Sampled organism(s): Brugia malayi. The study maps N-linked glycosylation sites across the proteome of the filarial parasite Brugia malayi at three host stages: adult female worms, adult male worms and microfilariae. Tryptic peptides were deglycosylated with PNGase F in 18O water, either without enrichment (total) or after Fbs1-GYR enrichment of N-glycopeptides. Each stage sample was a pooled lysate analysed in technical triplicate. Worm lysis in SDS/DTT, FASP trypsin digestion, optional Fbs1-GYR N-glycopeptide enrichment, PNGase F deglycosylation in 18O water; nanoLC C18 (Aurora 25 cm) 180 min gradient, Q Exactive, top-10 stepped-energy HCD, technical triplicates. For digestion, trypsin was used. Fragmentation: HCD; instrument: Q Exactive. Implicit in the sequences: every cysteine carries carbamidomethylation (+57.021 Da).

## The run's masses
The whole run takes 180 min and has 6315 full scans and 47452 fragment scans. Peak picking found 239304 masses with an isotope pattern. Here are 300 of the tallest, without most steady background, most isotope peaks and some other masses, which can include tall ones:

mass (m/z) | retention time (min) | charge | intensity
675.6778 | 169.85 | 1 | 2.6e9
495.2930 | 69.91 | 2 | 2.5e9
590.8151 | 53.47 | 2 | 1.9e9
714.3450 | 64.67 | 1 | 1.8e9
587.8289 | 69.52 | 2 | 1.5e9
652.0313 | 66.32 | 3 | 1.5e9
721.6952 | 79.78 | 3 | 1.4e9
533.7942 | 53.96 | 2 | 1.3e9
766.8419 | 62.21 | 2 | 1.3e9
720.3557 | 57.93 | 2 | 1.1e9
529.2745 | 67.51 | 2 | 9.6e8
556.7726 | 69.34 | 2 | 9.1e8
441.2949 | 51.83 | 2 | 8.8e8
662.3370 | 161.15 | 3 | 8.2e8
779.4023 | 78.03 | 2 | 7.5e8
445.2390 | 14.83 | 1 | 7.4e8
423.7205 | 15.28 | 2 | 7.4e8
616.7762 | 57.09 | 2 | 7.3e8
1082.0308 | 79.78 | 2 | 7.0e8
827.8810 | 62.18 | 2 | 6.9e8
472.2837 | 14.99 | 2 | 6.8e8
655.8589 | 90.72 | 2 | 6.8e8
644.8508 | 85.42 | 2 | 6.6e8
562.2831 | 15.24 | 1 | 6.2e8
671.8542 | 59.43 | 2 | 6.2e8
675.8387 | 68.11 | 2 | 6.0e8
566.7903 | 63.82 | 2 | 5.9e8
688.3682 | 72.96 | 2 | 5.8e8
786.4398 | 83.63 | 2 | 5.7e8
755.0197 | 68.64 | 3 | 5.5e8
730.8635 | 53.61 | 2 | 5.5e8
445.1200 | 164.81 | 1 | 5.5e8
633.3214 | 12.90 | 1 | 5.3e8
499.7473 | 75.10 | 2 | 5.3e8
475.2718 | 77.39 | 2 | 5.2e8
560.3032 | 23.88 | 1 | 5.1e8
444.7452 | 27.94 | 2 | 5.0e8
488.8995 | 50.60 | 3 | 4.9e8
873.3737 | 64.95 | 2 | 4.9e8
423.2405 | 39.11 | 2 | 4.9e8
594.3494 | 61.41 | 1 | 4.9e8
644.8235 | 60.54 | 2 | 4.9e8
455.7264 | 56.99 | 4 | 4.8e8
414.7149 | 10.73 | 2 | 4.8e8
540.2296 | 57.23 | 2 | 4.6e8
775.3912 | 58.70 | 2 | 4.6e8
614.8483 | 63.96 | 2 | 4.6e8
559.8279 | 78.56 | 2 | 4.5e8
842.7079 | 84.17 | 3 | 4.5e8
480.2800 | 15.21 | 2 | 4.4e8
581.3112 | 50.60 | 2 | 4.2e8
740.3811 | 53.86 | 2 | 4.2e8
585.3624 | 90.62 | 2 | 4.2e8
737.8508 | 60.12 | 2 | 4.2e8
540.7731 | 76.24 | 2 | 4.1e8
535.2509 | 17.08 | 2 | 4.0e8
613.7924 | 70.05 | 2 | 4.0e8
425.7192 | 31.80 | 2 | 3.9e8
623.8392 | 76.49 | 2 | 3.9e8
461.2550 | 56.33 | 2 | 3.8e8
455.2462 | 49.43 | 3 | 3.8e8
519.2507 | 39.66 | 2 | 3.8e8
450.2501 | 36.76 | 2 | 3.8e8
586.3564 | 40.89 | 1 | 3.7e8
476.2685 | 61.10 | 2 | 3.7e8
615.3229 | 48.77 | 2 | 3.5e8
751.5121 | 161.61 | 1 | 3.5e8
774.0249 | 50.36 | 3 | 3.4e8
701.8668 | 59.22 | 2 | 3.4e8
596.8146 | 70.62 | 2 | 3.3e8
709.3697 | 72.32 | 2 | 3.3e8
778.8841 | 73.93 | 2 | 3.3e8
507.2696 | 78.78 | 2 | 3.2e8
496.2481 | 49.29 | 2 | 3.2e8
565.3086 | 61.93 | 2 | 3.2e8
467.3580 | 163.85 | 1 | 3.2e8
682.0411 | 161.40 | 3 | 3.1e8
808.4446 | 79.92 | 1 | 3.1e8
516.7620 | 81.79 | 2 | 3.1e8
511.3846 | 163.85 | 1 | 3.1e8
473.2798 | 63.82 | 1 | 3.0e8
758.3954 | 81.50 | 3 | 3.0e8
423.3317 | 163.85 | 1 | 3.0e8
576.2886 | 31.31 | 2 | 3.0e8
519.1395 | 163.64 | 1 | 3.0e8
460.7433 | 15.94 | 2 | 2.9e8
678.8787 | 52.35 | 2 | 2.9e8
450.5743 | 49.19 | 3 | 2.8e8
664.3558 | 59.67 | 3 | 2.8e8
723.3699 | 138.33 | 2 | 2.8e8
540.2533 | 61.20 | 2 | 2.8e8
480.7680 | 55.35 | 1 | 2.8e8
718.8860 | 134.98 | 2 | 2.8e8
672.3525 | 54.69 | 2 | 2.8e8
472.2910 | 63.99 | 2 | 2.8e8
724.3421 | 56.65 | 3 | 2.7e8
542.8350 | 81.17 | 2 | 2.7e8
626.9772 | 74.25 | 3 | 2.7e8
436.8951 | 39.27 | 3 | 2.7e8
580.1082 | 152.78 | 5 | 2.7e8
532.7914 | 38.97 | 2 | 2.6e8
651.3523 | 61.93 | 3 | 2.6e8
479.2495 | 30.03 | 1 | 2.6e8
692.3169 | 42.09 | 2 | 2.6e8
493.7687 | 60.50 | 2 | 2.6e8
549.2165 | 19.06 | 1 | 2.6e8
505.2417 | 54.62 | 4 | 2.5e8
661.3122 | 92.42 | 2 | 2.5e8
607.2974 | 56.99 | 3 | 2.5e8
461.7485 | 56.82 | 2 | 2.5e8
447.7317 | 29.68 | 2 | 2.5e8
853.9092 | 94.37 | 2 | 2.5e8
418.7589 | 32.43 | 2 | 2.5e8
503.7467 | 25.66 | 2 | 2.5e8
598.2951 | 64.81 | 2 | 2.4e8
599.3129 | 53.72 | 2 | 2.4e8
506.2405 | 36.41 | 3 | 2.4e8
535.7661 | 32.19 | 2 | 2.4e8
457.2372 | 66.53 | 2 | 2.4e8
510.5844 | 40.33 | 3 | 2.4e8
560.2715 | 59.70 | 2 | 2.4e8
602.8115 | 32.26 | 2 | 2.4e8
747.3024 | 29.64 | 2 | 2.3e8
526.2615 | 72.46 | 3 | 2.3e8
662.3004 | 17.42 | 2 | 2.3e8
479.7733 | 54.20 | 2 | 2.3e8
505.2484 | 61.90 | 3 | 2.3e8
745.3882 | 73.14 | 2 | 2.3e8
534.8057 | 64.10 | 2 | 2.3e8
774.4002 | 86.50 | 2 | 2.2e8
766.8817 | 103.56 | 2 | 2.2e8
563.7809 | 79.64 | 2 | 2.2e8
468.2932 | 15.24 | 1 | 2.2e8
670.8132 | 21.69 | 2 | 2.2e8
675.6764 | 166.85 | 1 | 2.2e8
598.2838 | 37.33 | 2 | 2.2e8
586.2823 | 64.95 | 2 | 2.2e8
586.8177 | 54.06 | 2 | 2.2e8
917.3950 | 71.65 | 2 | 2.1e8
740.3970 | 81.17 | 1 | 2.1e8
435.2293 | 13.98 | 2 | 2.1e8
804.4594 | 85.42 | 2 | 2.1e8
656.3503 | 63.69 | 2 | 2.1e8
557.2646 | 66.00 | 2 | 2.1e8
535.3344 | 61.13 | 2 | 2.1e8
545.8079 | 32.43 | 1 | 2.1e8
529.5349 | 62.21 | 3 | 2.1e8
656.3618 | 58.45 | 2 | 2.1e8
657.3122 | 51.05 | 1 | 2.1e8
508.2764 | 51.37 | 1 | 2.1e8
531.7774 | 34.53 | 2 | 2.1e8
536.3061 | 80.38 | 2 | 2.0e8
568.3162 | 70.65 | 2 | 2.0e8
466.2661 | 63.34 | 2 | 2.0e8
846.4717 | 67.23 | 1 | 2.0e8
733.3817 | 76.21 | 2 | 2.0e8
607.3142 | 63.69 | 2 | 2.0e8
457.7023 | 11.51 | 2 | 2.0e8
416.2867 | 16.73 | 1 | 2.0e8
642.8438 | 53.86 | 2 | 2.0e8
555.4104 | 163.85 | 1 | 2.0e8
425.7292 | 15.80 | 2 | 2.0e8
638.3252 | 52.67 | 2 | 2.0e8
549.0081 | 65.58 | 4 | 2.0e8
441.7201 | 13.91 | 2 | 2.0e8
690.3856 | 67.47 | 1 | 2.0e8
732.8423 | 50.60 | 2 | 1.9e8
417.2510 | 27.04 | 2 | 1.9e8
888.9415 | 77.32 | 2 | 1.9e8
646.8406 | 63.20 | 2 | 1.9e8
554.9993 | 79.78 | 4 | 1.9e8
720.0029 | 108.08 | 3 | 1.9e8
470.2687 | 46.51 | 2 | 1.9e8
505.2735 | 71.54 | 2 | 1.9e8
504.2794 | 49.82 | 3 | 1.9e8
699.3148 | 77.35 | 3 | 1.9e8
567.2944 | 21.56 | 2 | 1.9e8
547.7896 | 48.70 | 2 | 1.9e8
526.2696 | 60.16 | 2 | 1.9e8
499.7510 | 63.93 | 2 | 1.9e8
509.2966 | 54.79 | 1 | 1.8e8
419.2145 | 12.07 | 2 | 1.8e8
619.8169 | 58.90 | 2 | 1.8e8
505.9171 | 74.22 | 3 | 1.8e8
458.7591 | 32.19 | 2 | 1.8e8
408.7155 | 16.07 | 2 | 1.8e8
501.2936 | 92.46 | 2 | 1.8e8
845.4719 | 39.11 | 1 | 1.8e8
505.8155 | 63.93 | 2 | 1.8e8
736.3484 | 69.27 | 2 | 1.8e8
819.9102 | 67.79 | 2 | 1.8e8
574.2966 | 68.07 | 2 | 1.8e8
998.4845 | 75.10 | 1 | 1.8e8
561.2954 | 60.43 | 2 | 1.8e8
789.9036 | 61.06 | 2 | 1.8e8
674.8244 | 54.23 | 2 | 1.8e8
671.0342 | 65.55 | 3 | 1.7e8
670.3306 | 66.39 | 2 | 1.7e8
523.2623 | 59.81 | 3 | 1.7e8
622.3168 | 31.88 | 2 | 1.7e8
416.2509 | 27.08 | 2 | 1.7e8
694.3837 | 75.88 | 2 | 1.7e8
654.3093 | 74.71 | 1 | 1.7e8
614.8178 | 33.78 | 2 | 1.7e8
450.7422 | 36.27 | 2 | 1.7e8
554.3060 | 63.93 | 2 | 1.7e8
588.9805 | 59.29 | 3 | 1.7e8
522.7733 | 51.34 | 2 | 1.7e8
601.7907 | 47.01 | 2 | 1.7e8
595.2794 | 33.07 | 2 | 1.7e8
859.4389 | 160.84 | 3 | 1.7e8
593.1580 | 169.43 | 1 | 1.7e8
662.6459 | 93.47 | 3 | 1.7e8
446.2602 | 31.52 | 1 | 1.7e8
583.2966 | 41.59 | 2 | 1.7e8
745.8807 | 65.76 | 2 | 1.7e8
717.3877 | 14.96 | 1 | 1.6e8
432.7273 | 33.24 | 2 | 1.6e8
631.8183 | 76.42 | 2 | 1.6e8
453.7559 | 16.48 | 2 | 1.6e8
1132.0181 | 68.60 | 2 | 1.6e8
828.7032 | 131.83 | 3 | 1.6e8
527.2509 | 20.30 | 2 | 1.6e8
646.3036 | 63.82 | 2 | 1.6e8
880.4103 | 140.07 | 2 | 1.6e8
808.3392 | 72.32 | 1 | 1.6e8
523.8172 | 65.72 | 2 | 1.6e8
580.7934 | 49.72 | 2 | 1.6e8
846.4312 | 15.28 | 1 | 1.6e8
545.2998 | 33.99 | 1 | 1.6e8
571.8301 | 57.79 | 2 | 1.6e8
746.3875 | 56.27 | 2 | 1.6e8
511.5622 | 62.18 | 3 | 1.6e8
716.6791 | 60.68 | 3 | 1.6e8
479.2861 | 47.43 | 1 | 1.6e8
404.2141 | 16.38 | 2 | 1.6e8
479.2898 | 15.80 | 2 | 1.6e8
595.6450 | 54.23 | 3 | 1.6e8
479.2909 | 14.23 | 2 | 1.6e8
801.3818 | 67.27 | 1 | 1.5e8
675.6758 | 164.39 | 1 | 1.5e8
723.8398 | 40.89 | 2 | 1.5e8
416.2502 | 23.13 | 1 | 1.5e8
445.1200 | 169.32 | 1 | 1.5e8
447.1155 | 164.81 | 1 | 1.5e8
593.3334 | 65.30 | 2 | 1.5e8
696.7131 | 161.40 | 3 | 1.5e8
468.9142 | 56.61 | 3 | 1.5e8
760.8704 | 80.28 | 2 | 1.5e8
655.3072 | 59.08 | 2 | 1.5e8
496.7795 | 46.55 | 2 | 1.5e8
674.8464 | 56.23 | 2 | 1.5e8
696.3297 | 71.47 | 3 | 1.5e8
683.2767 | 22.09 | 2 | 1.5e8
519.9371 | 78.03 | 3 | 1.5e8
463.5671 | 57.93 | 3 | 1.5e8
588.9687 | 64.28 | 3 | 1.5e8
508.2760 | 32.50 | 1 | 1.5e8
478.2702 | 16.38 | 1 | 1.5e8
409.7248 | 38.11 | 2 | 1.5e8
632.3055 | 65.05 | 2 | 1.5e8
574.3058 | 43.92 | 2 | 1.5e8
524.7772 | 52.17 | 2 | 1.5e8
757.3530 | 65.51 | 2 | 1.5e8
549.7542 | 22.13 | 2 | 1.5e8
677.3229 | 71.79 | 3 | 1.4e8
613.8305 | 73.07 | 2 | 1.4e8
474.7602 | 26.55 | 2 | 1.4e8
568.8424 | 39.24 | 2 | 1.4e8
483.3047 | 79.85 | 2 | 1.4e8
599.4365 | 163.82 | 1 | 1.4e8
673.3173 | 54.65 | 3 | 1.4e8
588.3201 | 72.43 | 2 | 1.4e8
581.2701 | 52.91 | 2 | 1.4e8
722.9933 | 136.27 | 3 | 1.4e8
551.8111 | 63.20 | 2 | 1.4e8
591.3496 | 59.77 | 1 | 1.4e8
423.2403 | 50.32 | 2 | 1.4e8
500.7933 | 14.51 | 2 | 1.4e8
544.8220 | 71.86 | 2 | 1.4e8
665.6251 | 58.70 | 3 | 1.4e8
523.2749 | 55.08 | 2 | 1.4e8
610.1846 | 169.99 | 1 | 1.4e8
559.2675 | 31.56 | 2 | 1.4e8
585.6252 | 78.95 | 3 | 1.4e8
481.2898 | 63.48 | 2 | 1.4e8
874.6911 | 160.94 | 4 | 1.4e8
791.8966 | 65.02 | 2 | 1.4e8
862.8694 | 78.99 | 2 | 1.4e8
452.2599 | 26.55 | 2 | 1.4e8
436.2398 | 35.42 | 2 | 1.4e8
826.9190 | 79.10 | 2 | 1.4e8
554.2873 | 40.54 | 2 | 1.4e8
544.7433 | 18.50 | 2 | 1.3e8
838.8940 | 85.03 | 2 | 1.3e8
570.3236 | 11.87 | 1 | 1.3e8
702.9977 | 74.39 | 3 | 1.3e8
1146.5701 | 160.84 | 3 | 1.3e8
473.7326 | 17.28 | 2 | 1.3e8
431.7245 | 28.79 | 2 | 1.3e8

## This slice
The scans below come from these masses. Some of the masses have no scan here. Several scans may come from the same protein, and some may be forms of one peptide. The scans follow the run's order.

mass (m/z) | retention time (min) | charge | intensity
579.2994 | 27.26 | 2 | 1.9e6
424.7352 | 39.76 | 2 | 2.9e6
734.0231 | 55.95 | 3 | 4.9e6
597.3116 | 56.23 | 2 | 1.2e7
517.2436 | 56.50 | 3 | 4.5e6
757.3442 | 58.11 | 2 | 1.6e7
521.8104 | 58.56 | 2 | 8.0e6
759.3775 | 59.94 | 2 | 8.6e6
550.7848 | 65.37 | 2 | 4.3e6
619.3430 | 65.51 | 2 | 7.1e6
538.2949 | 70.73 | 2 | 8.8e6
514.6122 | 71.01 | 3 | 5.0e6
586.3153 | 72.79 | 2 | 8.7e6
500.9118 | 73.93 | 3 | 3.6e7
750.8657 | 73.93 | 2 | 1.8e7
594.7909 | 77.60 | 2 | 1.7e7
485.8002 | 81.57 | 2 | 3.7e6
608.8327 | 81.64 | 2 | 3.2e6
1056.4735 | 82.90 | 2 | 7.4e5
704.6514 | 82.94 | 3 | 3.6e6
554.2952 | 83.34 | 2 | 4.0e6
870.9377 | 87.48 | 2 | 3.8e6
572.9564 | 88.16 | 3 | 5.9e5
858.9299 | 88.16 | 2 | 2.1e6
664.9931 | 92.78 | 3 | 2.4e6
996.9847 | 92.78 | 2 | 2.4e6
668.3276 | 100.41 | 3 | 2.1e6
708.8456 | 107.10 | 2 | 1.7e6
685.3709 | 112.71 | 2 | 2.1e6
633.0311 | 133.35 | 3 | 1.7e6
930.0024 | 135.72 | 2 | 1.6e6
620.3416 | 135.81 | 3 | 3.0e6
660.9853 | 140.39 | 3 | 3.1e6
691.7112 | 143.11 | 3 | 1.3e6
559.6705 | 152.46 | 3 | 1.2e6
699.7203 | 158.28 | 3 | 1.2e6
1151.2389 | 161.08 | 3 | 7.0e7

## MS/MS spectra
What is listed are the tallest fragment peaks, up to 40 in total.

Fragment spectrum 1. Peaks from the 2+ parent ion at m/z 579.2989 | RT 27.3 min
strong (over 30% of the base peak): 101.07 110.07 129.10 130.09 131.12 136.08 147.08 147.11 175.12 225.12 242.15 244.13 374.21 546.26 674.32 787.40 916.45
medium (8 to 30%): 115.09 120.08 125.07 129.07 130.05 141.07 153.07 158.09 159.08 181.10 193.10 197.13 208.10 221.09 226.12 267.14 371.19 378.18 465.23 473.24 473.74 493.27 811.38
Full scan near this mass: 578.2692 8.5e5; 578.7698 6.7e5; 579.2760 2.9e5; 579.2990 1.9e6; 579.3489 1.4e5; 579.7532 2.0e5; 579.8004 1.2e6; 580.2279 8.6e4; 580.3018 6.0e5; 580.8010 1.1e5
Proposed sequence: IQELQGDAQR [99%]
Marked peaks:
175.12	y1
374.21	y3
546.26	y5
674.32	y6
787.40	y7
916.45	y8
242.15	b2
371.19	b3
158.09	y1-NH3
225.12	b2-NH3
101.07	Q immonium

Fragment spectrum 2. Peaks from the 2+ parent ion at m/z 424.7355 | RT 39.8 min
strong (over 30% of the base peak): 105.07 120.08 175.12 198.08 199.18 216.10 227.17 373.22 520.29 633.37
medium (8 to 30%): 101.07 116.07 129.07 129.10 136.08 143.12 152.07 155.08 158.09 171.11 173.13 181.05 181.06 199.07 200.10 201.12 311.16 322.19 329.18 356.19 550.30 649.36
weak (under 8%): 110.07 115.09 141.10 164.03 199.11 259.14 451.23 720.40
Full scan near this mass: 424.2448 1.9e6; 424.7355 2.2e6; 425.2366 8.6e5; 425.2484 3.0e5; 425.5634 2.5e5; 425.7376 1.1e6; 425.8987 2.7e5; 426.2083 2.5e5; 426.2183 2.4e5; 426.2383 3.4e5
Proposed sequence: GAAVVEFR [95%]
Marked peaks:
175.12	y1
322.19	y2
451.23	y3
550.30	y4
649.36	y5
720.40	y6
129.07	b2
200.10	b3
158.09	y1-NH3
101.07	a2
120.08	F immonium

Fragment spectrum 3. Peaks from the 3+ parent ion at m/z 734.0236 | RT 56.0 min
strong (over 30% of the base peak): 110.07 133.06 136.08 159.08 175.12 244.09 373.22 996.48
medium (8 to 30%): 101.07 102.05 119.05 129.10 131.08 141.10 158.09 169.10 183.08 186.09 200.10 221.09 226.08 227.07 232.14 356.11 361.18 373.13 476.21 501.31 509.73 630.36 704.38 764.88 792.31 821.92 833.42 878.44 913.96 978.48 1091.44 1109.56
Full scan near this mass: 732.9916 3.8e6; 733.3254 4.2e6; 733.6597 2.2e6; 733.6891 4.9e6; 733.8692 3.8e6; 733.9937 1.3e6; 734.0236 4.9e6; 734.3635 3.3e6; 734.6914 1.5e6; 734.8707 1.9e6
Proposed sequence: DQEANLDNANEELIEKPTR at M+1 [90%]
Marked peaks:
175.12	y1
373.22	y3
501.31	y4
630.36	y5
764.88	y13++
878.44	y15++
913.96	y16++
978.48	y17++
244.09	b2
373.13	b3
158.09	y1-NH3
226.08	b2-H2O
227.07	b2-NH3
356.11	b3-NH3
101.07	Q immonium
102.05	E immonium

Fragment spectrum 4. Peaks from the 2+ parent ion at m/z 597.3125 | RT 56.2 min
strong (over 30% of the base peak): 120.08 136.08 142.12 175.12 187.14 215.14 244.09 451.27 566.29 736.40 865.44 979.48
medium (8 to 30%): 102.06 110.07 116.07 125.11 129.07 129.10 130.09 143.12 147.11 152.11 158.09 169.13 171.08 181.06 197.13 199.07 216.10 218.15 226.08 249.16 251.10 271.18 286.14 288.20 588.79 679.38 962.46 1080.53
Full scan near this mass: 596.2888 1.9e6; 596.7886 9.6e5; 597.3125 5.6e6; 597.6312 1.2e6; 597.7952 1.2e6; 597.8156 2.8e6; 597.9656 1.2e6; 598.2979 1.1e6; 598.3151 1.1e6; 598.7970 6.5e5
Proposed sequence: LTNEGIDYLR [99%]
Marked peaks:
175.12	y1
288.20	y2
451.27	y3
566.29	y4
679.38	y5
736.40	y6
865.44	y7
979.48	y8
1080.53	y9
215.14	b2
158.09	y1-NH3
271.18	y2-NH3
962.46	y8-NH3
197.13	b2-H2O
187.14	a2
216.10	internal TN
226.08	internal NE-H2O
244.09	internal NE
286.14	internal GID
102.06	E immonium
136.08	Y immonium

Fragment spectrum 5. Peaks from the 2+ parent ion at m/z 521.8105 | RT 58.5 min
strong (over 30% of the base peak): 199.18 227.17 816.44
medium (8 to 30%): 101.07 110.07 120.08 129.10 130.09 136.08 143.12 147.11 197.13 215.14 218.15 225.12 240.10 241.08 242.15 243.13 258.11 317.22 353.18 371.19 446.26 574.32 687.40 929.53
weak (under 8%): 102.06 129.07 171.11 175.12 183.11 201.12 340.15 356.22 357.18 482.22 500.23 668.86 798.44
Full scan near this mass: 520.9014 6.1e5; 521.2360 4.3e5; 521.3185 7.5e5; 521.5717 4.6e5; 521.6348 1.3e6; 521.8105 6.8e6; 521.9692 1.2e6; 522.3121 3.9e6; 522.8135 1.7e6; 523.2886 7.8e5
Proposed sequence: LLELQEVAK [99%]
Marked peaks:
147.11	y1
218.15	y2
317.22	y3
446.26	y4
574.32	y5
687.40	y6
816.44	y7
929.53	y8
227.17	b2
356.22	b3
129.10	y1-H2O
130.09	y1-NH3
201.12	y2-NH3
798.44	y7-H2O
199.18	a2
143.12	internal VA-CO
171.11	internal VA
215.14	internal LE-CO
225.12	internal LE-H2O
240.10	internal QE-H2O
242.15	internal LQ
243.13	internal LE
258.11	internal QE
353.18	internal ELQ-H2O
357.18	internal QEV
371.19	internal ELQ
500.23	internal ELQE
101.07	Q immonium
102.06	E immonium

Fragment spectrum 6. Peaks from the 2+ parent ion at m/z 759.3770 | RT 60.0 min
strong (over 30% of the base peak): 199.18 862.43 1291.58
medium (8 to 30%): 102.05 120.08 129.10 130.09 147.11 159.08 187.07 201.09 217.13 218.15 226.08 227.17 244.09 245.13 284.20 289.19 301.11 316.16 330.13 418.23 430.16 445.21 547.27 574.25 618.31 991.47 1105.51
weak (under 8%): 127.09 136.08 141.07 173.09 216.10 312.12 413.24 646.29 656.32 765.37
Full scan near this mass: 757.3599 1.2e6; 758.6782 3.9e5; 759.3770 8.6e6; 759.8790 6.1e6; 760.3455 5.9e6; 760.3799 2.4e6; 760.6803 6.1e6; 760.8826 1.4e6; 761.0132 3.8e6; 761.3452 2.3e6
Proposed sequence: LIGENEPFAEEAAK [99%]
Marked peaks:
147.11	y1
218.15	y2
289.19	y3
418.23	y4
547.27	y5
618.31	y6
765.37	y7
862.43	y8
991.47	y9
1105.51	y10
1291.58	y12
646.29	y12++
227.17	b2
284.20	b3
413.24	b4
656.32	b6
129.10	y1-H2O
130.09	y1-NH3
199.18	a2
159.08	internal GE-CO
173.09	internal AE-CO
187.07	internal GE
201.09	internal AE
216.10	internal EN-CO
217.13	internal PF-CO
226.08	internal EN-H2O
244.09	internal EN
245.13	internal PF
301.11	internal GEN
312.12	internal AEE-H2O
316.16	internal PFA
330.13	internal AEE
430.16	internal GENE
445.21	internal EPFA
574.25	internal PFAEE
102.05	E immonium
120.08	F immonium

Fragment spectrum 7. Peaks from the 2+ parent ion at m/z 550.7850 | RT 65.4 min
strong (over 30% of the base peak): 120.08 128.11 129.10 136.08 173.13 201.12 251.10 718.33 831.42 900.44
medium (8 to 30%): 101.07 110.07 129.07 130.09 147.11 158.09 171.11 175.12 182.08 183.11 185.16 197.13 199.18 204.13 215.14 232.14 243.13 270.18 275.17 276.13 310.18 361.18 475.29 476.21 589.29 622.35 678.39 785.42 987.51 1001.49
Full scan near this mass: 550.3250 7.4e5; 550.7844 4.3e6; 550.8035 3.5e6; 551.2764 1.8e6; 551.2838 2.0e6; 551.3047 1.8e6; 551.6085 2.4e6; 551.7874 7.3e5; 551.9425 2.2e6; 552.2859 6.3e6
Proposed sequence: VTDYFSLAGK [99%]
Marked peaks:
147.11	y1
204.13	y2
275.17	y3
475.29	y5
622.35	y6
785.42	y7
900.44	y8
1001.49	y9
201.12	b2
129.10	y1-H2O
130.09	y1-NH3
183.11	b2-H2O
173.13	a2
101.07	internal AG-CO
129.07	internal AG
120.08	F immonium
136.08	Y immonium

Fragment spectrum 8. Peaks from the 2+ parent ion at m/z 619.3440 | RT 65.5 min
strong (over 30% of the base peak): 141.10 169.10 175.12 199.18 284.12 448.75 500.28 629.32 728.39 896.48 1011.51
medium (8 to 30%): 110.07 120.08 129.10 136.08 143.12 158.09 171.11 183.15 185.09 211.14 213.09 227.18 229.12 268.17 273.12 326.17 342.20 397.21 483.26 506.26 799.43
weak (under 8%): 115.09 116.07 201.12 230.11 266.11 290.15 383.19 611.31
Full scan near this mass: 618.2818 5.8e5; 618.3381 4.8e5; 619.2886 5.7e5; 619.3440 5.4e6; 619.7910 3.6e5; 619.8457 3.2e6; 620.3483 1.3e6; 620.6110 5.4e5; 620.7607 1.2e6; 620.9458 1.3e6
Proposed sequence: LIDPAVEPLDR [99%]
Marked peaks:
175.12	y1
290.15	y2
500.28	y4
629.32	y5
728.39	y6
799.43	y7
896.48	y8
448.75	y8++
1011.51	y9
506.26	y9++
227.18	b2
342.20	b3
158.09	y1-NH3
273.12	y2-NH3
483.26	y4-NH3
611.31	y5-H2O
199.18	a2
141.10	internal PA-CO
143.12	internal AV-CO
169.10	internal PA
171.11	internal AV
183.15	internal PL-CO
185.09	internal DP-CO
201.12	internal ID-CO
211.14	internal PL
213.09	internal DP
229.12	internal ID
268.17	internal PAV
284.12	internal DPA
326.17	internal IDP
383.19	internal DPAV
397.21	internal IDPA

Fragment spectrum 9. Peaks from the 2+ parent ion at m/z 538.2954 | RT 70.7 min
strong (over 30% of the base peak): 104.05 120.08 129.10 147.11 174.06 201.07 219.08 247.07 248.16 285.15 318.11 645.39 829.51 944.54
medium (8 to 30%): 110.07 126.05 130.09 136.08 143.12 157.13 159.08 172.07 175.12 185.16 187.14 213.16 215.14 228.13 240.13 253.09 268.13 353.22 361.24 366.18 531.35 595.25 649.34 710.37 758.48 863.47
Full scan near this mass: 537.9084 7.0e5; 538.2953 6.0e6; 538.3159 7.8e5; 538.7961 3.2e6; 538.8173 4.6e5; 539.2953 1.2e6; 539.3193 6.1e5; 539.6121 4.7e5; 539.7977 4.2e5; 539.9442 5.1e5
Proposed sequence: MDALNGLLTK [99%]
Marked peaks:
147.11	y1
248.16	y2
361.24	y3
531.35	y5
645.39	y6
758.48	y7
829.51	y8
944.54	y9
247.07	b2
318.11	b3
129.10	y1-H2O
130.09	y1-NH3
219.08	a2
172.07	internal NG
187.14	internal LT-CO
215.14	internal LT
228.13	internal LN
285.15	internal LNG
104.05	M immonium

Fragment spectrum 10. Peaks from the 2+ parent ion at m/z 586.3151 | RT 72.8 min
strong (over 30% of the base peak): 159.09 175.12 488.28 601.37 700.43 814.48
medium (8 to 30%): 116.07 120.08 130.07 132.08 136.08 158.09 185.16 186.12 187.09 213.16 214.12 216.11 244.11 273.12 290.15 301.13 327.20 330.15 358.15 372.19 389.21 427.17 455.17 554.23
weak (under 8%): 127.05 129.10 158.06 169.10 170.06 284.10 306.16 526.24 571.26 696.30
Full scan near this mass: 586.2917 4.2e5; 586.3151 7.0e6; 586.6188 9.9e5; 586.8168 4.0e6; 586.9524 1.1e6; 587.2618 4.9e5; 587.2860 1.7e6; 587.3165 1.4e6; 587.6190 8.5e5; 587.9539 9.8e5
Proposed sequence: GGGWNVLVVDR [99%]
Marked peaks:
175.12	y1
290.15	y2
389.21	y3
488.28	y4
601.37	y5
700.43	y6
814.48	y7
358.15	b4
571.26	b6
158.09	y1-NH3
273.12	y2-NH3
372.19	y3-NH3
455.17	b5-NH3
554.23	b6-NH3
330.15	a4
185.16	internal VL-CO
186.12	internal NV-CO
213.16	internal VL
214.12	internal NV
216.11	internal GW-CO
244.11	internal GW
301.13	internal WN
327.20	internal NVL
159.09	W immonium

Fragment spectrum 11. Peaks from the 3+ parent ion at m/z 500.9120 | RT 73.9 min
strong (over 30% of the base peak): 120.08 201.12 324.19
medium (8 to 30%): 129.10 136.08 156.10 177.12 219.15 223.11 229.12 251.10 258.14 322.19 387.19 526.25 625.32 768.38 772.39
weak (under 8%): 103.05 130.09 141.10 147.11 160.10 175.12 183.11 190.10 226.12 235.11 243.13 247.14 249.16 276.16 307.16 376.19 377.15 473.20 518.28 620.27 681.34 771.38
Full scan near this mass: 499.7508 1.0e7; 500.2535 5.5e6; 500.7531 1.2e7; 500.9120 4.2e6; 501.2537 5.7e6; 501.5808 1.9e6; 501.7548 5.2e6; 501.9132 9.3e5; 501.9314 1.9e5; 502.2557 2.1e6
Proposed sequence: DKNDFISYIEEK [99%]
Marked peaks:
147.11	y1
276.16	y2
518.28	y4
681.34	y5
768.38	y6
473.20	b4
620.27	b5
129.10	y1-H2O
130.09	y1-NH3
258.14	y2-H2O
387.19	y3-H2O
226.12	b2-H2O
376.19	internal DFI
377.15	internal NDF
120.08	F immonium
136.08	Y immonium

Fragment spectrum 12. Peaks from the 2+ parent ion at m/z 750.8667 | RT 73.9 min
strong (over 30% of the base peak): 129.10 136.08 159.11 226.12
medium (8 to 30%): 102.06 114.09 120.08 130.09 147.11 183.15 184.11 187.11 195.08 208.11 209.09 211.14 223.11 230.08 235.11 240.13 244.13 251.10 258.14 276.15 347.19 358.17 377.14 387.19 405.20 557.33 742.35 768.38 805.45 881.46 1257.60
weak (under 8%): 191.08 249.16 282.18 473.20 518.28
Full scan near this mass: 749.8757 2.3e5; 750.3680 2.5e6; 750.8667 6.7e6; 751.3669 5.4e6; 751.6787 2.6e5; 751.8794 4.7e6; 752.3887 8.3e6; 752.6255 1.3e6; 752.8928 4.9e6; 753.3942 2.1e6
The same neutral mass as scan 11, in a different charge state and at about the same time. Shared peaks include scan 11's b4, y1, y2, y4 and y6.
Proposed sequence: DKNDFISYIEEK [99%]
Marked peaks:
147.11	y1
276.15	y2
405.20	y3
518.28	y4
768.38	y6
881.46	y7
1257.60	y10
244.13	b2
358.17	b3
473.20	b4
129.10	y1-H2O
130.09	y1-NH3
258.14	y2-H2O
387.19	y3-H2O
226.12	b2-H2O
742.35	parent-NH3++
223.11	internal SY-CO
230.08	internal ND
251.10	internal SY
377.14	internal NDF
102.06	E immonium
120.08	F immonium
136.08	Y immonium

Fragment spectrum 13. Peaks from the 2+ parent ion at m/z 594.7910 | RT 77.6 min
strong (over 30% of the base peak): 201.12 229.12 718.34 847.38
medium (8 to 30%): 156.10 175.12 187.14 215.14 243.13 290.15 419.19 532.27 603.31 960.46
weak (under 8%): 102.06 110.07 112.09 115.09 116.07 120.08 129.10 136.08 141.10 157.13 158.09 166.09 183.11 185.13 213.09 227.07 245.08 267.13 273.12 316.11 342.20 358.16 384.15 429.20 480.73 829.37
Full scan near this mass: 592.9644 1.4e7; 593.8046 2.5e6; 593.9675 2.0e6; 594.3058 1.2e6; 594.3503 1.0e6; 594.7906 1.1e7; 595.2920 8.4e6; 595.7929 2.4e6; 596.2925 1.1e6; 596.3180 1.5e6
Proposed sequence: DILEDAIEDR [99%]
Marked peaks:
175.12	y1
290.15	y2
419.19	y3
532.27	y4
603.31	y5
718.34	y6
847.38	y7
960.46	y8
480.73	y8++
229.12	b2
342.20	b3
158.09	y1-NH3
273.12	y2-NH3
829.37	y7-H2O
201.12	a2
157.13	internal AI-CO
185.13	internal AI
215.14	internal LE-CO
227.07	internal ED-H2O
243.13	internal LE
245.08	internal ED
316.11	internal EDA
358.16	internal LED
429.20	internal LEDA
102.06	E immonium
112.09	R-NH3 immonium

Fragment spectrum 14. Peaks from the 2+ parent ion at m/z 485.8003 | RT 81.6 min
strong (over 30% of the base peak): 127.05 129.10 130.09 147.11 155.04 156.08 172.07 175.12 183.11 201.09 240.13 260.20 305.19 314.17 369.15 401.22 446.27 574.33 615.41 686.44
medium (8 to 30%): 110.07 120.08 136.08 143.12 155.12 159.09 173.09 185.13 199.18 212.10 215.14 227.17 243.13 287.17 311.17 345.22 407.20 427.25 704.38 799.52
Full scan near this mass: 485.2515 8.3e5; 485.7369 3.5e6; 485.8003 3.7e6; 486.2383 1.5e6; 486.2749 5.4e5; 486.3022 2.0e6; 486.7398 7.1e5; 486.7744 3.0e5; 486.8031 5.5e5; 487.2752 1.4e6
Proposed sequence: GNIAELLLK [99%]
Marked peaks:
147.11	y1
260.20	y2
615.41	y5
686.44	y6
799.52	y7
172.07	b2
129.10	y1-H2O
130.09	y1-NH3
155.04	b2-NH3
314.17	internal IAE
427.25	internal IAEL

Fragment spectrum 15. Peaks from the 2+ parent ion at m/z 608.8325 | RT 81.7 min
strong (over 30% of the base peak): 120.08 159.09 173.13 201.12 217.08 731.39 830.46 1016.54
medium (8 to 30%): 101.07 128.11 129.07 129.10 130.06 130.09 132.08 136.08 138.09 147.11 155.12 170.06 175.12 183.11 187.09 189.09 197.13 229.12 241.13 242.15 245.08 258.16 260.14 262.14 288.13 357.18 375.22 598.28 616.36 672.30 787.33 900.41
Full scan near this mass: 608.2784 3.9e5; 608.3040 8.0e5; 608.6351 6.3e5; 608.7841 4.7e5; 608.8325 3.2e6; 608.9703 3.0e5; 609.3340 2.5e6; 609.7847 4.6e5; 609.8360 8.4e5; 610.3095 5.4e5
Proposed sequence: VTWVDLQLDK [99%]
Marked peaks:
147.11	y1
262.14	y2
375.22	y3
616.36	y5
731.39	y6
830.46	y7
1016.54	y8
201.12	b2
129.10	y1-H2O
130.09	y1-NH3
183.11	b2-H2O
173.13	a2
229.12	internal DL
242.15	internal LQ
260.14	internal TW-CO
288.13	internal TW
357.18	internal DLQ
101.07	Q immonium
159.09	W immonium

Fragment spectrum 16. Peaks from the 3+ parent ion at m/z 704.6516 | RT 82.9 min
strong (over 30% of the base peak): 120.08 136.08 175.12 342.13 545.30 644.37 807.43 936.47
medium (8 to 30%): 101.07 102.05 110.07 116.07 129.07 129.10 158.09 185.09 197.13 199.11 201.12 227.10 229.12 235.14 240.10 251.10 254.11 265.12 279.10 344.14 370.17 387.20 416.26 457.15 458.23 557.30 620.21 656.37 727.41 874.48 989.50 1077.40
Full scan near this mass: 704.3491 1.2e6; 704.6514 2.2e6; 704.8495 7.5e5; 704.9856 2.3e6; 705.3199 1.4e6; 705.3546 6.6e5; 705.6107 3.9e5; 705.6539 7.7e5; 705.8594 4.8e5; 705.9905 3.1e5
Proposed sequence: VEDPEDYDNVEYVEQLR [99%]
Marked peaks:
175.12	y1
416.26	y3
545.30	y4
644.37	y5
807.43	y6
936.47	y7
229.12	b2
344.14	b3
1077.40	b9
158.09	y1-NH3
201.12	a2
199.11	internal PE-CO
227.10	internal PE
251.10	internal DY-CO
279.10	internal DY
342.13	internal EDP
457.15	internal DPED
620.21	internal PEDYD
101.07	Q immonium
102.05	E immonium
136.08	Y immonium

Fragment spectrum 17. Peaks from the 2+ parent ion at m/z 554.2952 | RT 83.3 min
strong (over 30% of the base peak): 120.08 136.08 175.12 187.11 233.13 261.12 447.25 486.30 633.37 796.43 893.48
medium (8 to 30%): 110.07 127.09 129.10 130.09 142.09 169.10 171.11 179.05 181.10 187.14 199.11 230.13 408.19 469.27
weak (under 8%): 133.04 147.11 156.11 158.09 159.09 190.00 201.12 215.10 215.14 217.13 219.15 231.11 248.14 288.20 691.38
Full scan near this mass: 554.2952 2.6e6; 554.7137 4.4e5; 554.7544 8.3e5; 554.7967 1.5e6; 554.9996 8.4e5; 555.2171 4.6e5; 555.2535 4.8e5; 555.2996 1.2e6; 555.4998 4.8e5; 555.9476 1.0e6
Proposed sequence: DVPYFPTLR [99%]
Marked peaks:
175.12	y1
288.20	y2
486.30	y4
633.37	y5
796.43	y6
893.48	y7
447.25	y7++
215.10	b2
158.09	y1-NH3
469.27	y4-NH3
187.11	a2
171.11	internal PT-CO
181.10	internal PT-H2O
187.14	internal TL-CO
199.11	internal PT
215.14	internal TL
233.13	internal PY-CO
261.12	internal PY
408.19	internal PYF
120.08	F immonium
136.08	Y immonium

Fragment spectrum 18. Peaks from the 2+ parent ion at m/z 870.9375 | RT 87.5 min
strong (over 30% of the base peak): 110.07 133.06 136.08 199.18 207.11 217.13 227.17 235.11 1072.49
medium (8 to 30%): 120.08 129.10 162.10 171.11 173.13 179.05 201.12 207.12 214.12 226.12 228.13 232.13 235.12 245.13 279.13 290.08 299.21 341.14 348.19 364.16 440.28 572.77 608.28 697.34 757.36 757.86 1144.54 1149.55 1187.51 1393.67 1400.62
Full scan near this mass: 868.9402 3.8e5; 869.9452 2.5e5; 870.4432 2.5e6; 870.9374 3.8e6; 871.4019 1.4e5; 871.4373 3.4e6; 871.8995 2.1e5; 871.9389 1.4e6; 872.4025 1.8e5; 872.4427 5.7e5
Proposed sequence: no peptide assigned

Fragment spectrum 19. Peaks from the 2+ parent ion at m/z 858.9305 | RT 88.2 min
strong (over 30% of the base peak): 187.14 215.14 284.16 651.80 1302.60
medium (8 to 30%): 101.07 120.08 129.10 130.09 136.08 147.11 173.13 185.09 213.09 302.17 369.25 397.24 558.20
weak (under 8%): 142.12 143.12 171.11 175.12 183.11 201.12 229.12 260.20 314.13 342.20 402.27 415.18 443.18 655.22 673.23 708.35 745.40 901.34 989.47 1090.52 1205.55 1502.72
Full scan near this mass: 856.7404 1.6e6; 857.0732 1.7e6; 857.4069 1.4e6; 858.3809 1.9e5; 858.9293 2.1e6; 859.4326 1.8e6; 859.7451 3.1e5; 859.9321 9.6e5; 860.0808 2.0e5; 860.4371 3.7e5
Proposed sequence: TISLPDTEDDLDAAIK [99%]
Marked peaks:
147.11	y1
260.20	y2
402.27	y4
745.40	y7
989.47	y9
1090.52	y10
1205.55	y11
1302.60	y12
651.80	y12++
708.35	y13++
1502.72	y14
215.14	b2
302.17	b3
129.10	y1-H2O
130.09	y1-NH3
284.16	b3-H2O
397.24	b4-H2O
187.14	a2
173.13	internal IS-CO
183.11	internal IS-H2O
185.09	internal PD-CO
201.12	internal IS
213.09	internal PD
229.12	internal DL
314.13	internal PDT
415.18	internal DLDA
443.18	internal PDTE
558.20	internal PDTED
673.23	internal PDTEDD

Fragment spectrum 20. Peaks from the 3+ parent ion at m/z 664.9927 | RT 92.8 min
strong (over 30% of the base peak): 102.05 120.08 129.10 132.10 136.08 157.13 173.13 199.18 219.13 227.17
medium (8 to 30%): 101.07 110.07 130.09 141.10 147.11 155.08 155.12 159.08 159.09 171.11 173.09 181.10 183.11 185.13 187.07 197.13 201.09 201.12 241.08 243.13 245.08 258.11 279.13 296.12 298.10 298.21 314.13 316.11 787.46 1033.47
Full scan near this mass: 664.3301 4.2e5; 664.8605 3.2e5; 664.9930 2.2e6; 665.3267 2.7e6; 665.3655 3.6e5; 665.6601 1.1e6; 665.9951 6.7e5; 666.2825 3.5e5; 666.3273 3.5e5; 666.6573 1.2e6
Proposed sequence: LLAEGEEPTDYKDELASL [60%]; anything else [40%]
Marked peaks:
132.10	y1
219.13	y2
227.17	b2
298.21	b3
201.12	y2-H2O
199.18	a2
258.11	internal AEG
296.12	internal PTD-H2O
298.10	internal EGE-H2O
314.13	internal PTD
316.11	internal EGE
102.05	E immonium
136.08	Y immonium

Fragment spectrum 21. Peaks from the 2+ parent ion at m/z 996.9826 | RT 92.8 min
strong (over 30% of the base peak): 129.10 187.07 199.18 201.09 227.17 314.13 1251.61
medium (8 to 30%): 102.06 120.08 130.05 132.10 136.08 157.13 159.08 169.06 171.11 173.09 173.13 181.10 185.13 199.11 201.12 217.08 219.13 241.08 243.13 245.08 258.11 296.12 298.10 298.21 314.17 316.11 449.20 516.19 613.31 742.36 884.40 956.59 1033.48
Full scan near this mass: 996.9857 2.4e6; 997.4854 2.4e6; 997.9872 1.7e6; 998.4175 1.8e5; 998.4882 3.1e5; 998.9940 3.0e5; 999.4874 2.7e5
Proposed sequence: LLAEGEEPTDYKDELASL [90%]
Marked peaks:
132.10	y1
219.13	y2
1251.61	y11
227.17	b2
298.21	b3
613.31	b6
742.36	b7
201.12	y2-H2O
199.18	a2
258.11	internal AEG
296.12	internal PTD-H2O
298.10	internal EGE-H2O
314.13	internal PTD
314.17	internal LAE
316.11	internal EGE
102.06	E immonium
136.08	Y immonium

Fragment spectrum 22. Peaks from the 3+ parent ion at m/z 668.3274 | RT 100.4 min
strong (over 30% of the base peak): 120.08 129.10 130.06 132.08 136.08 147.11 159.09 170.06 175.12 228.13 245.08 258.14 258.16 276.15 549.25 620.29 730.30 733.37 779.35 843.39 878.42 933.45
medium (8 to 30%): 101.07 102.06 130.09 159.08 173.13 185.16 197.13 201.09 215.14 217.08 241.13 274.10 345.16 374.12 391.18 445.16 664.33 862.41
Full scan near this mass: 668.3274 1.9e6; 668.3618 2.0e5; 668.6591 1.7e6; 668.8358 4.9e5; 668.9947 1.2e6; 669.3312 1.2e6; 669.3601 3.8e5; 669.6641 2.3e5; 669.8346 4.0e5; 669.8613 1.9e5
Proposed sequence: WVDEEAIVQAEIASADEK [99%]
Marked peaks:
147.11	y1
276.15	y2
391.18	y3
549.25	y5
620.29	y6
733.37	y7
862.41	y8
933.45	y9
730.30	b6
843.39	b7
129.10	y1-H2O
130.09	y1-NH3
258.14	y2-H2O
258.16	a2
159.08	internal AS
201.09	internal EA
217.08	internal DE-CO
228.13	internal VQ
245.08	internal DE
274.10	internal SAD
374.12	internal DEE
445.16	internal DEEA
101.07	Q immonium
102.06	E immonium
159.09	W immonium

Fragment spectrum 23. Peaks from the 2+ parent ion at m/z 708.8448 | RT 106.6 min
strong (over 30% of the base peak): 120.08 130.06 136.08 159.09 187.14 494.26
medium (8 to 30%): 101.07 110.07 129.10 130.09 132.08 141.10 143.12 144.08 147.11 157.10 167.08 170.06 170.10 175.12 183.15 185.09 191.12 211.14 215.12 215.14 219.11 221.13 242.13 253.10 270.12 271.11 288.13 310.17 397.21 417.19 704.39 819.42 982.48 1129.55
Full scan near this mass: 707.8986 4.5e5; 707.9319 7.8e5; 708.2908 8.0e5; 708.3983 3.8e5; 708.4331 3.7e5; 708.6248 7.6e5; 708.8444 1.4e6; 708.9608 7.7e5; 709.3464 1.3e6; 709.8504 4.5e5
Proposed sequence: WTFYDPIPSYK [99%]
Marked peaks:
147.11	y1
310.17	y2
397.21	y3
494.26	y4
704.39	y6
819.42	y7
982.48	y8
1129.55	y9
288.13	b2
129.10	y1-H2O
130.09	y1-NH3
270.12	b2-H2O
417.19	b3-H2O
157.10	internal PS-CO
167.08	internal PS-H2O
183.15	internal PI-CO
185.09	internal PS
211.14	internal PI
120.08	F immonium
136.08	Y immonium
159.09	W immonium

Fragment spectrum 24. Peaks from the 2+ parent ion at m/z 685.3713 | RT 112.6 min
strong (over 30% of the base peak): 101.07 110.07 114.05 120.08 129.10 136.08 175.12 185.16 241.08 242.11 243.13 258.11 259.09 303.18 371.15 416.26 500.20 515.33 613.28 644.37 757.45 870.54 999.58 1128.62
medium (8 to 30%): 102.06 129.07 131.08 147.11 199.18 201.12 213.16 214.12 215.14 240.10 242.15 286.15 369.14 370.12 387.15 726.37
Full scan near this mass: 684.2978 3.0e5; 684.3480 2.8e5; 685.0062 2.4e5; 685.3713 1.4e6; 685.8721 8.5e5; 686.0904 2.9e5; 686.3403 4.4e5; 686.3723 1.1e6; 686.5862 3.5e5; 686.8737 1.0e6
Proposed sequence: (ac)-AQEELLEVLQR [99%]
Marked peaks:
175.12	y1
303.18	y2
416.26	y3
515.33	y4
644.37	y5
757.45	y6
870.54	y7
999.58	y8
1128.62	y9
114.05	b1
242.11	b2
371.15	b3
500.20	b4
613.28	b5
726.37	b6
286.15	y2-NH3
214.12	a2
185.16	internal VL-CO
213.16	internal VL
215.14	internal EL-CO
240.10	internal QE-H2O
241.08	internal EE-H2O
242.15	internal LQ
243.13	internal EL
258.11	internal QE
259.09	internal EE
369.14	internal QEE-H2O
387.15	internal QEE
101.07	Q immonium
102.06	E immonium

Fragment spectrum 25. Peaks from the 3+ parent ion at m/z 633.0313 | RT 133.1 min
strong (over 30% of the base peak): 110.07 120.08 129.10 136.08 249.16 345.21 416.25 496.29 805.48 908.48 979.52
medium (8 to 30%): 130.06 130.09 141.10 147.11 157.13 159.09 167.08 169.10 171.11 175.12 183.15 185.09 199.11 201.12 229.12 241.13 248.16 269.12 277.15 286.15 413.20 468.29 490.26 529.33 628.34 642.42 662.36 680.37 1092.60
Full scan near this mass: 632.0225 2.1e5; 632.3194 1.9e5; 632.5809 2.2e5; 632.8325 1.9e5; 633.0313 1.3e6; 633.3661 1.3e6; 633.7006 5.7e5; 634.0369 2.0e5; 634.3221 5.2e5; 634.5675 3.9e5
Proposed sequence: REPLPSLDAIYLIAPTK [99%]
Marked peaks:
147.11	y1
248.16	y2
345.21	y3
416.25	y4
529.33	y5
642.42	y6
805.48	y7
286.15	b2
496.29	b4
680.37	b6
908.48	b8
979.52	b9
490.26	b9++
1092.60	b10
628.34	b11++
129.10	y1-H2O
130.09	y1-NH3
269.12	b2-NH3
662.36	b6-H2O
468.29	a4
141.10	internal AP-CO
167.08	internal PS-H2O
169.10	internal AP
171.11	internal PT-CO
185.09	internal PS
199.11	internal PT
201.12	internal SL
229.12	internal LD
249.16	internal IY-CO
277.15	internal IY
413.20	internal PSLD
136.08	Y immonium

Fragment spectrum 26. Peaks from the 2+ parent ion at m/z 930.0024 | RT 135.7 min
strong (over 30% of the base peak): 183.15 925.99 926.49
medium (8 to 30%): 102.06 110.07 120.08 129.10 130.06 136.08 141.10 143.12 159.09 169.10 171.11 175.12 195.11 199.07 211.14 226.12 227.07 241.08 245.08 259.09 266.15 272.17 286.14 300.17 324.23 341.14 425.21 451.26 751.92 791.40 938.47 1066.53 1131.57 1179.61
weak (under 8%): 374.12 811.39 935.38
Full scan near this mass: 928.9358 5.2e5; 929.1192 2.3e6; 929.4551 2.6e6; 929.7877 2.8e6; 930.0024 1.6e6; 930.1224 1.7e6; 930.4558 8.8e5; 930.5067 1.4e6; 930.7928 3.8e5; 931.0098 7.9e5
Proposed sequence: GIDAPLLLQFPQDIYR [99%]
Marked peaks:
175.12	y1
451.26	y3
791.40	y6
938.47	y7
1066.53	y8
1179.61	y9
751.92	y12++
171.11	b2
286.14	b3
143.12	a2
324.23	internal PLL
341.14	internal PQD
120.08	F immonium
136.08	Y immonium

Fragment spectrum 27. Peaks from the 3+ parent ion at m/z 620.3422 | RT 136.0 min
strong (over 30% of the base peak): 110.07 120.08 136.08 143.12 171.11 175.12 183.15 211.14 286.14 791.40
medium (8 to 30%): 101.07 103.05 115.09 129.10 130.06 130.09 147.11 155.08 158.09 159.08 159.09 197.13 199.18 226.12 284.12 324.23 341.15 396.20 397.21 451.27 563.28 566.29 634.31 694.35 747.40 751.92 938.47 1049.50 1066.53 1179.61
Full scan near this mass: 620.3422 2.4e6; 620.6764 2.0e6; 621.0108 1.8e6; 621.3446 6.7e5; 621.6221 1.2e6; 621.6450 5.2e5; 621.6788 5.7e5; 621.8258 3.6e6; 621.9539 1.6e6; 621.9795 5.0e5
The same neutral mass as scan 26, in a different charge state and at about the same time. Shared peaks include scan 26's b3, y1, y3, y6, y7, y8, y9 and y12++.
Proposed sequence: GIDAPLLLQFPQDIYR [99%]
Marked peaks:
175.12	y1
451.27	y3
566.29	y4
694.35	y5
791.40	y6
396.20	y6++
938.47	y7
1066.53	y8
1179.61	y9
751.92	y12++
171.11	b2
286.14	b3
158.09	y1-NH3
1049.50	y8-NH3
143.12	a2
183.15	internal PL-CO
211.14	internal PL
226.12	internal PQ
284.12	internal DAP
324.23	internal PLL
341.15	internal PQD
397.21	internal IDAP
101.07	Q immonium
120.08	F immonium
136.08	Y immonium

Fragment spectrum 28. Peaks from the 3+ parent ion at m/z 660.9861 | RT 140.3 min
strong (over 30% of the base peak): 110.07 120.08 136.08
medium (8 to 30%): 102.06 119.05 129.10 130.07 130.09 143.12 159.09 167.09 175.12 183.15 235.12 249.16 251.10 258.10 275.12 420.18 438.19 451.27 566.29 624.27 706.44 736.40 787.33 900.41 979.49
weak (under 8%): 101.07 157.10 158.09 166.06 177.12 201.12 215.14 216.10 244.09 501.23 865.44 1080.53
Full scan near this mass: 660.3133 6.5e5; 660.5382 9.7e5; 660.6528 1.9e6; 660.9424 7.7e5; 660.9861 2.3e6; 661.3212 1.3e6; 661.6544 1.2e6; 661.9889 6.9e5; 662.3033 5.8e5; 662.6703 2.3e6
Proposed sequence: HHYWYLTNEGIDYLR at M+1 [99%]
Marked peaks:
175.12	y1
451.27	y3
566.29	y4
736.40	y6
865.44	y7
979.49	y8
1080.53	y9
275.12	b2
438.19	b3
624.27	b4
787.33	b5
900.41	b6
501.23	b7++
158.09	y1-NH3
420.18	b3-H2O
215.14	internal LT
216.10	internal TN
244.09	internal NE
102.06	E immonium
110.07	H immonium
136.08	Y immonium
159.09	W immonium

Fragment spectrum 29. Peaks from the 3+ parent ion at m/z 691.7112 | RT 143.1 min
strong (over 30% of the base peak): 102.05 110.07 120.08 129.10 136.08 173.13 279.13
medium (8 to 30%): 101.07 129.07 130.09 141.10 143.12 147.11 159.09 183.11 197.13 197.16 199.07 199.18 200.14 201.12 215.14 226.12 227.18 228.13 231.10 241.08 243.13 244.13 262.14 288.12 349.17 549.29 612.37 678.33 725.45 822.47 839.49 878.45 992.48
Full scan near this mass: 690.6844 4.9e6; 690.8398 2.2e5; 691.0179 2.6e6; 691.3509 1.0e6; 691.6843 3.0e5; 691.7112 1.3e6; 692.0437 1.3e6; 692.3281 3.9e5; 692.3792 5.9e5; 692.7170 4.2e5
Proposed sequence: KLEQLLNIENSLESLSDK [90%]
Marked peaks:
147.11	y1
262.14	y2
349.17	y3
549.29	y5
678.33	y6
878.45	y8
992.48	y9
612.37	b5
725.45	b6
839.49	b7
129.10	y1-H2O
130.09	y1-NH3
244.13	y2-H2O
822.47	b7-NH3
101.07	Q immonium
102.05	E immonium

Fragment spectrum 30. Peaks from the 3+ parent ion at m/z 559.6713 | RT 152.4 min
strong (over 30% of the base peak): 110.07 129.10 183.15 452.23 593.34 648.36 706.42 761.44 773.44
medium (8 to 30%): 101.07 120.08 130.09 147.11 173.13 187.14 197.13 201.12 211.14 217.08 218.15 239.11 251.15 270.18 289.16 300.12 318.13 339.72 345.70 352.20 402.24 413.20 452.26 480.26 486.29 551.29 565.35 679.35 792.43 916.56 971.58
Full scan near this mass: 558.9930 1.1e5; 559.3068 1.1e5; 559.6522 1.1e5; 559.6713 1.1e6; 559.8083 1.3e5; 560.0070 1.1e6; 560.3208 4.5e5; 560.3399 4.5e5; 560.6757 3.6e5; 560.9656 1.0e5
Proposed sequence: GALTHLIPILSETLAK [99%]
Marked peaks:
147.11	y1
218.15	y2
648.36	y6
761.44	y7
971.58	y9
486.29	y9++
480.26	b5
593.34	b6
706.42	b7
402.24	b8++
916.56	b9
129.10	y1-H2O
130.09	y1-NH3
201.12	y2-NH3
101.07	a2
452.26	a5
565.35	a6
183.15	internal IP-CO
211.14	internal IP
217.08	internal SE
239.11	internal TH
251.15	internal HL
300.12	internal SET-H2O
318.13	internal SET
352.20	internal LTH
110.07	H immonium

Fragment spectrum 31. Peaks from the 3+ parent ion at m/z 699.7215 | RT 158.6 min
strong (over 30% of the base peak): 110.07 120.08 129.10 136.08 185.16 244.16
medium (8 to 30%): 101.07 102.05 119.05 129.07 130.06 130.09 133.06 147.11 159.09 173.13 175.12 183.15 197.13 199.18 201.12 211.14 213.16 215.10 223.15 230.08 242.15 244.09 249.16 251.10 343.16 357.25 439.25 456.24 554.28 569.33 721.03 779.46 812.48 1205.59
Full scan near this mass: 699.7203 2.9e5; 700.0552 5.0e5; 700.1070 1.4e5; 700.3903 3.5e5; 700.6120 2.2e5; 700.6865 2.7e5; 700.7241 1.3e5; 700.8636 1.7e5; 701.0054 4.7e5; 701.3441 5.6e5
Proposed sequence: IVDQLPLLDDYINDILPK [99%]
Marked peaks:
147.11	y1
244.16	y2
357.25	y3
812.48	y7
1205.59	y10
213.16	b2
456.24	b4
569.33	b5
779.46	b7
129.10	y1-H2O
130.09	y1-NH3
185.16	a2
343.16	internal VDQ
439.25	internal PLLD
554.28	internal PLLDD
101.07	Q immonium
136.08	Y immonium

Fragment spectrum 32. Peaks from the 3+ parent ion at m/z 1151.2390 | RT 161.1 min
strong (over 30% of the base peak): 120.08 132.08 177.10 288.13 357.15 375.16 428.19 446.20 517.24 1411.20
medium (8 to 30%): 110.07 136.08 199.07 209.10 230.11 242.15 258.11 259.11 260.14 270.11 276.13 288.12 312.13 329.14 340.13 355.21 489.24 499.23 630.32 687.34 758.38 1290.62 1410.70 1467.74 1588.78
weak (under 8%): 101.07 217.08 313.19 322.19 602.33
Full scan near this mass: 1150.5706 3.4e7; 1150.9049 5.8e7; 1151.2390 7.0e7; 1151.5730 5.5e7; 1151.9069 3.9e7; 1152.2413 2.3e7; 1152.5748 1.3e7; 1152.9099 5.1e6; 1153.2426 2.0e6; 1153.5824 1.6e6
Proposed sequence: no confident match

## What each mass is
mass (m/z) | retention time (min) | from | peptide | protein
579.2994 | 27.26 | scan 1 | IQELQGDAQR | Bma-tsn-1
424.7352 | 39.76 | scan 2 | GAAVVEFR | Bma-sup-46
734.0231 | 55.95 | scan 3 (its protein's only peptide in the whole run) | DQEANLDNANEELIEKPTR at M+1 | Bma-rpb-2 (rests on one peptide)
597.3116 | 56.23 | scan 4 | LTNEGIDYLR | bma-rps-10
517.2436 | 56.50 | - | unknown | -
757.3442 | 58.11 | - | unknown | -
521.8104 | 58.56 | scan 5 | LLELQEVAK | Bma-tsn-1
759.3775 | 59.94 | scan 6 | LIGENEPFAEEAAK | Bma-tsn-1
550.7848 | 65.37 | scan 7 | VTDYFSLAGK | Bma-sup-46
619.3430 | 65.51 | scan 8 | LIDPAVEPLDR | bma-unc-18.2
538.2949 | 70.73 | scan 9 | MDALNGLLTK | cox2
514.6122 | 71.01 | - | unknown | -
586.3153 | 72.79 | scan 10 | GGGWNVLVVDR | bma-unc-18.2
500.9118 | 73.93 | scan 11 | DKNDFISYIEEK | bma-dpy-11
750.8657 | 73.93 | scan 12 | DKNDFISYIEEK | bma-dpy-11
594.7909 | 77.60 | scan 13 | DILEDAIEDR | bma-unc-18.2
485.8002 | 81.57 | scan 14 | GNIAELLLK | Bma-tsn-1
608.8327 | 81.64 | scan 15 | VTWVDLQLDK | Bma-sup-46
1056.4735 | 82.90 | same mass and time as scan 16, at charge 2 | VEDPEDYDNVEYVEQLR | bma-imb-1
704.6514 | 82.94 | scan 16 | VEDPEDYDNVEYVEQLR | bma-imb-1
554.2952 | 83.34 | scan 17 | DVPYFPTLR | Bm2149 (A0A0K0J4M6)
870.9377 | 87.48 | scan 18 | unknown | -
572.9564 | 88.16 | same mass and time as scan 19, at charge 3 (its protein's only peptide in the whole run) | TISLPDTEDDLDAAIK | Bma-rpb-2 (rests on one peptide)
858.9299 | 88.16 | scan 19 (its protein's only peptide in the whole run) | TISLPDTEDDLDAAIK | Bma-rpb-2 (rests on one peptide)
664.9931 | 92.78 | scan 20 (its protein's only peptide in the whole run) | LLAEGEEPTDYKDELASL (uncertain) | Bma-vem-1, if the peptide is right (rests on one peptide)
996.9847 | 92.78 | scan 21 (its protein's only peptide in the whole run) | LLAEGEEPTDYKDELASL | Bma-vem-1 (rests on one peptide)
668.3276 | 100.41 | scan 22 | WVDEEAIVQAEIASADEK | Bma-tsn-1
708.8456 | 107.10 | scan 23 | WTFYDPIPSYK | bma-dpy-11
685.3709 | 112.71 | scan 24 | (ac)-AQEELLEVLQR | bma-imb-1
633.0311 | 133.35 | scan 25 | REPLPSLDAIYLIAPTK | bma-unc-18.2
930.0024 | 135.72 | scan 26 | GIDAPLLLQFPQDIYR | bma-imp-2
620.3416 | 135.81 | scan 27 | GIDAPLLLQFPQDIYR | bma-imp-2
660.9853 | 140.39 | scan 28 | HHYWYLTNEGIDYLR at M+1 | bma-rps-10
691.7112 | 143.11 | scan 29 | KLEQLLNIENSLESLSDK | bma-imb-1
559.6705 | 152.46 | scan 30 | GALTHLIPILSETLAK | bma-imb-1
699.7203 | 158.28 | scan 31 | IVDQLPLLDDYINDILPK | Bm2149 (A0A0K0J4M6)
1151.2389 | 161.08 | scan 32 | unknown | -

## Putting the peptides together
- Scans 1, 5, 6, 14 and 22: 5 peptides of Staphylococcal nuclease domain-containing protein 1 (Bma-tsn-1, A0A1I9G1A5). These scans cover residues 142-150, 275-283, 495-504, 563-576 and 658-675 of its 906 residues.
- Scans 2, 7 and 15: 3 peptides of Bm2355 (Bma-sup-46, A0A0K0J5K4). These scans cover residues 154-161 and 266-285 of its 509 residues.
- Scans 3 and 19: 2 peptides of DNA-directed RNA polymerase subunit beta (Bma-rpb-2, A0A0K0J5T8). These scans cover residues 813-831 and 867-882 of its 1171 residues.
- Scans 4 and 28: 2 peptides of 40S ribosomal protein S10, putative (bma-rps-10, A0A0K0J8D0). These scans cover residues 64-78 of its 150 residues.
- Scans 8, 10, 13 and 25: 4 peptides of Acetylcholine regulator unc-18, putative (bma-unc-18.2, A0A0H5S4G9). These scans cover residues 56-66, 96-112, 423-433 and 513-522 of its 621 residues.
- Scans 11, 12 and 23: 2 peptides of Thioredoxin-related transmembrane protein 1 (bma-dpy-11, A0A0H5SEG0). These scans cover residues 112-123 and 125-135 of its 264 residues.
- Scans 16, 24, 29 and 30: 4 peptides of BMA-IMB-1 (bma-imb-1, A0A0I9R3H1). These scans cover residues 2-12, 319-334, 561-578 and 754-770 of its 884 residues.
- Scans 17 and 31: 2 peptides of Bm2149 (Bm1_36830, A0A0K0J4M6). These scans cover residues 29-46 and 76-84 of its 183 residues.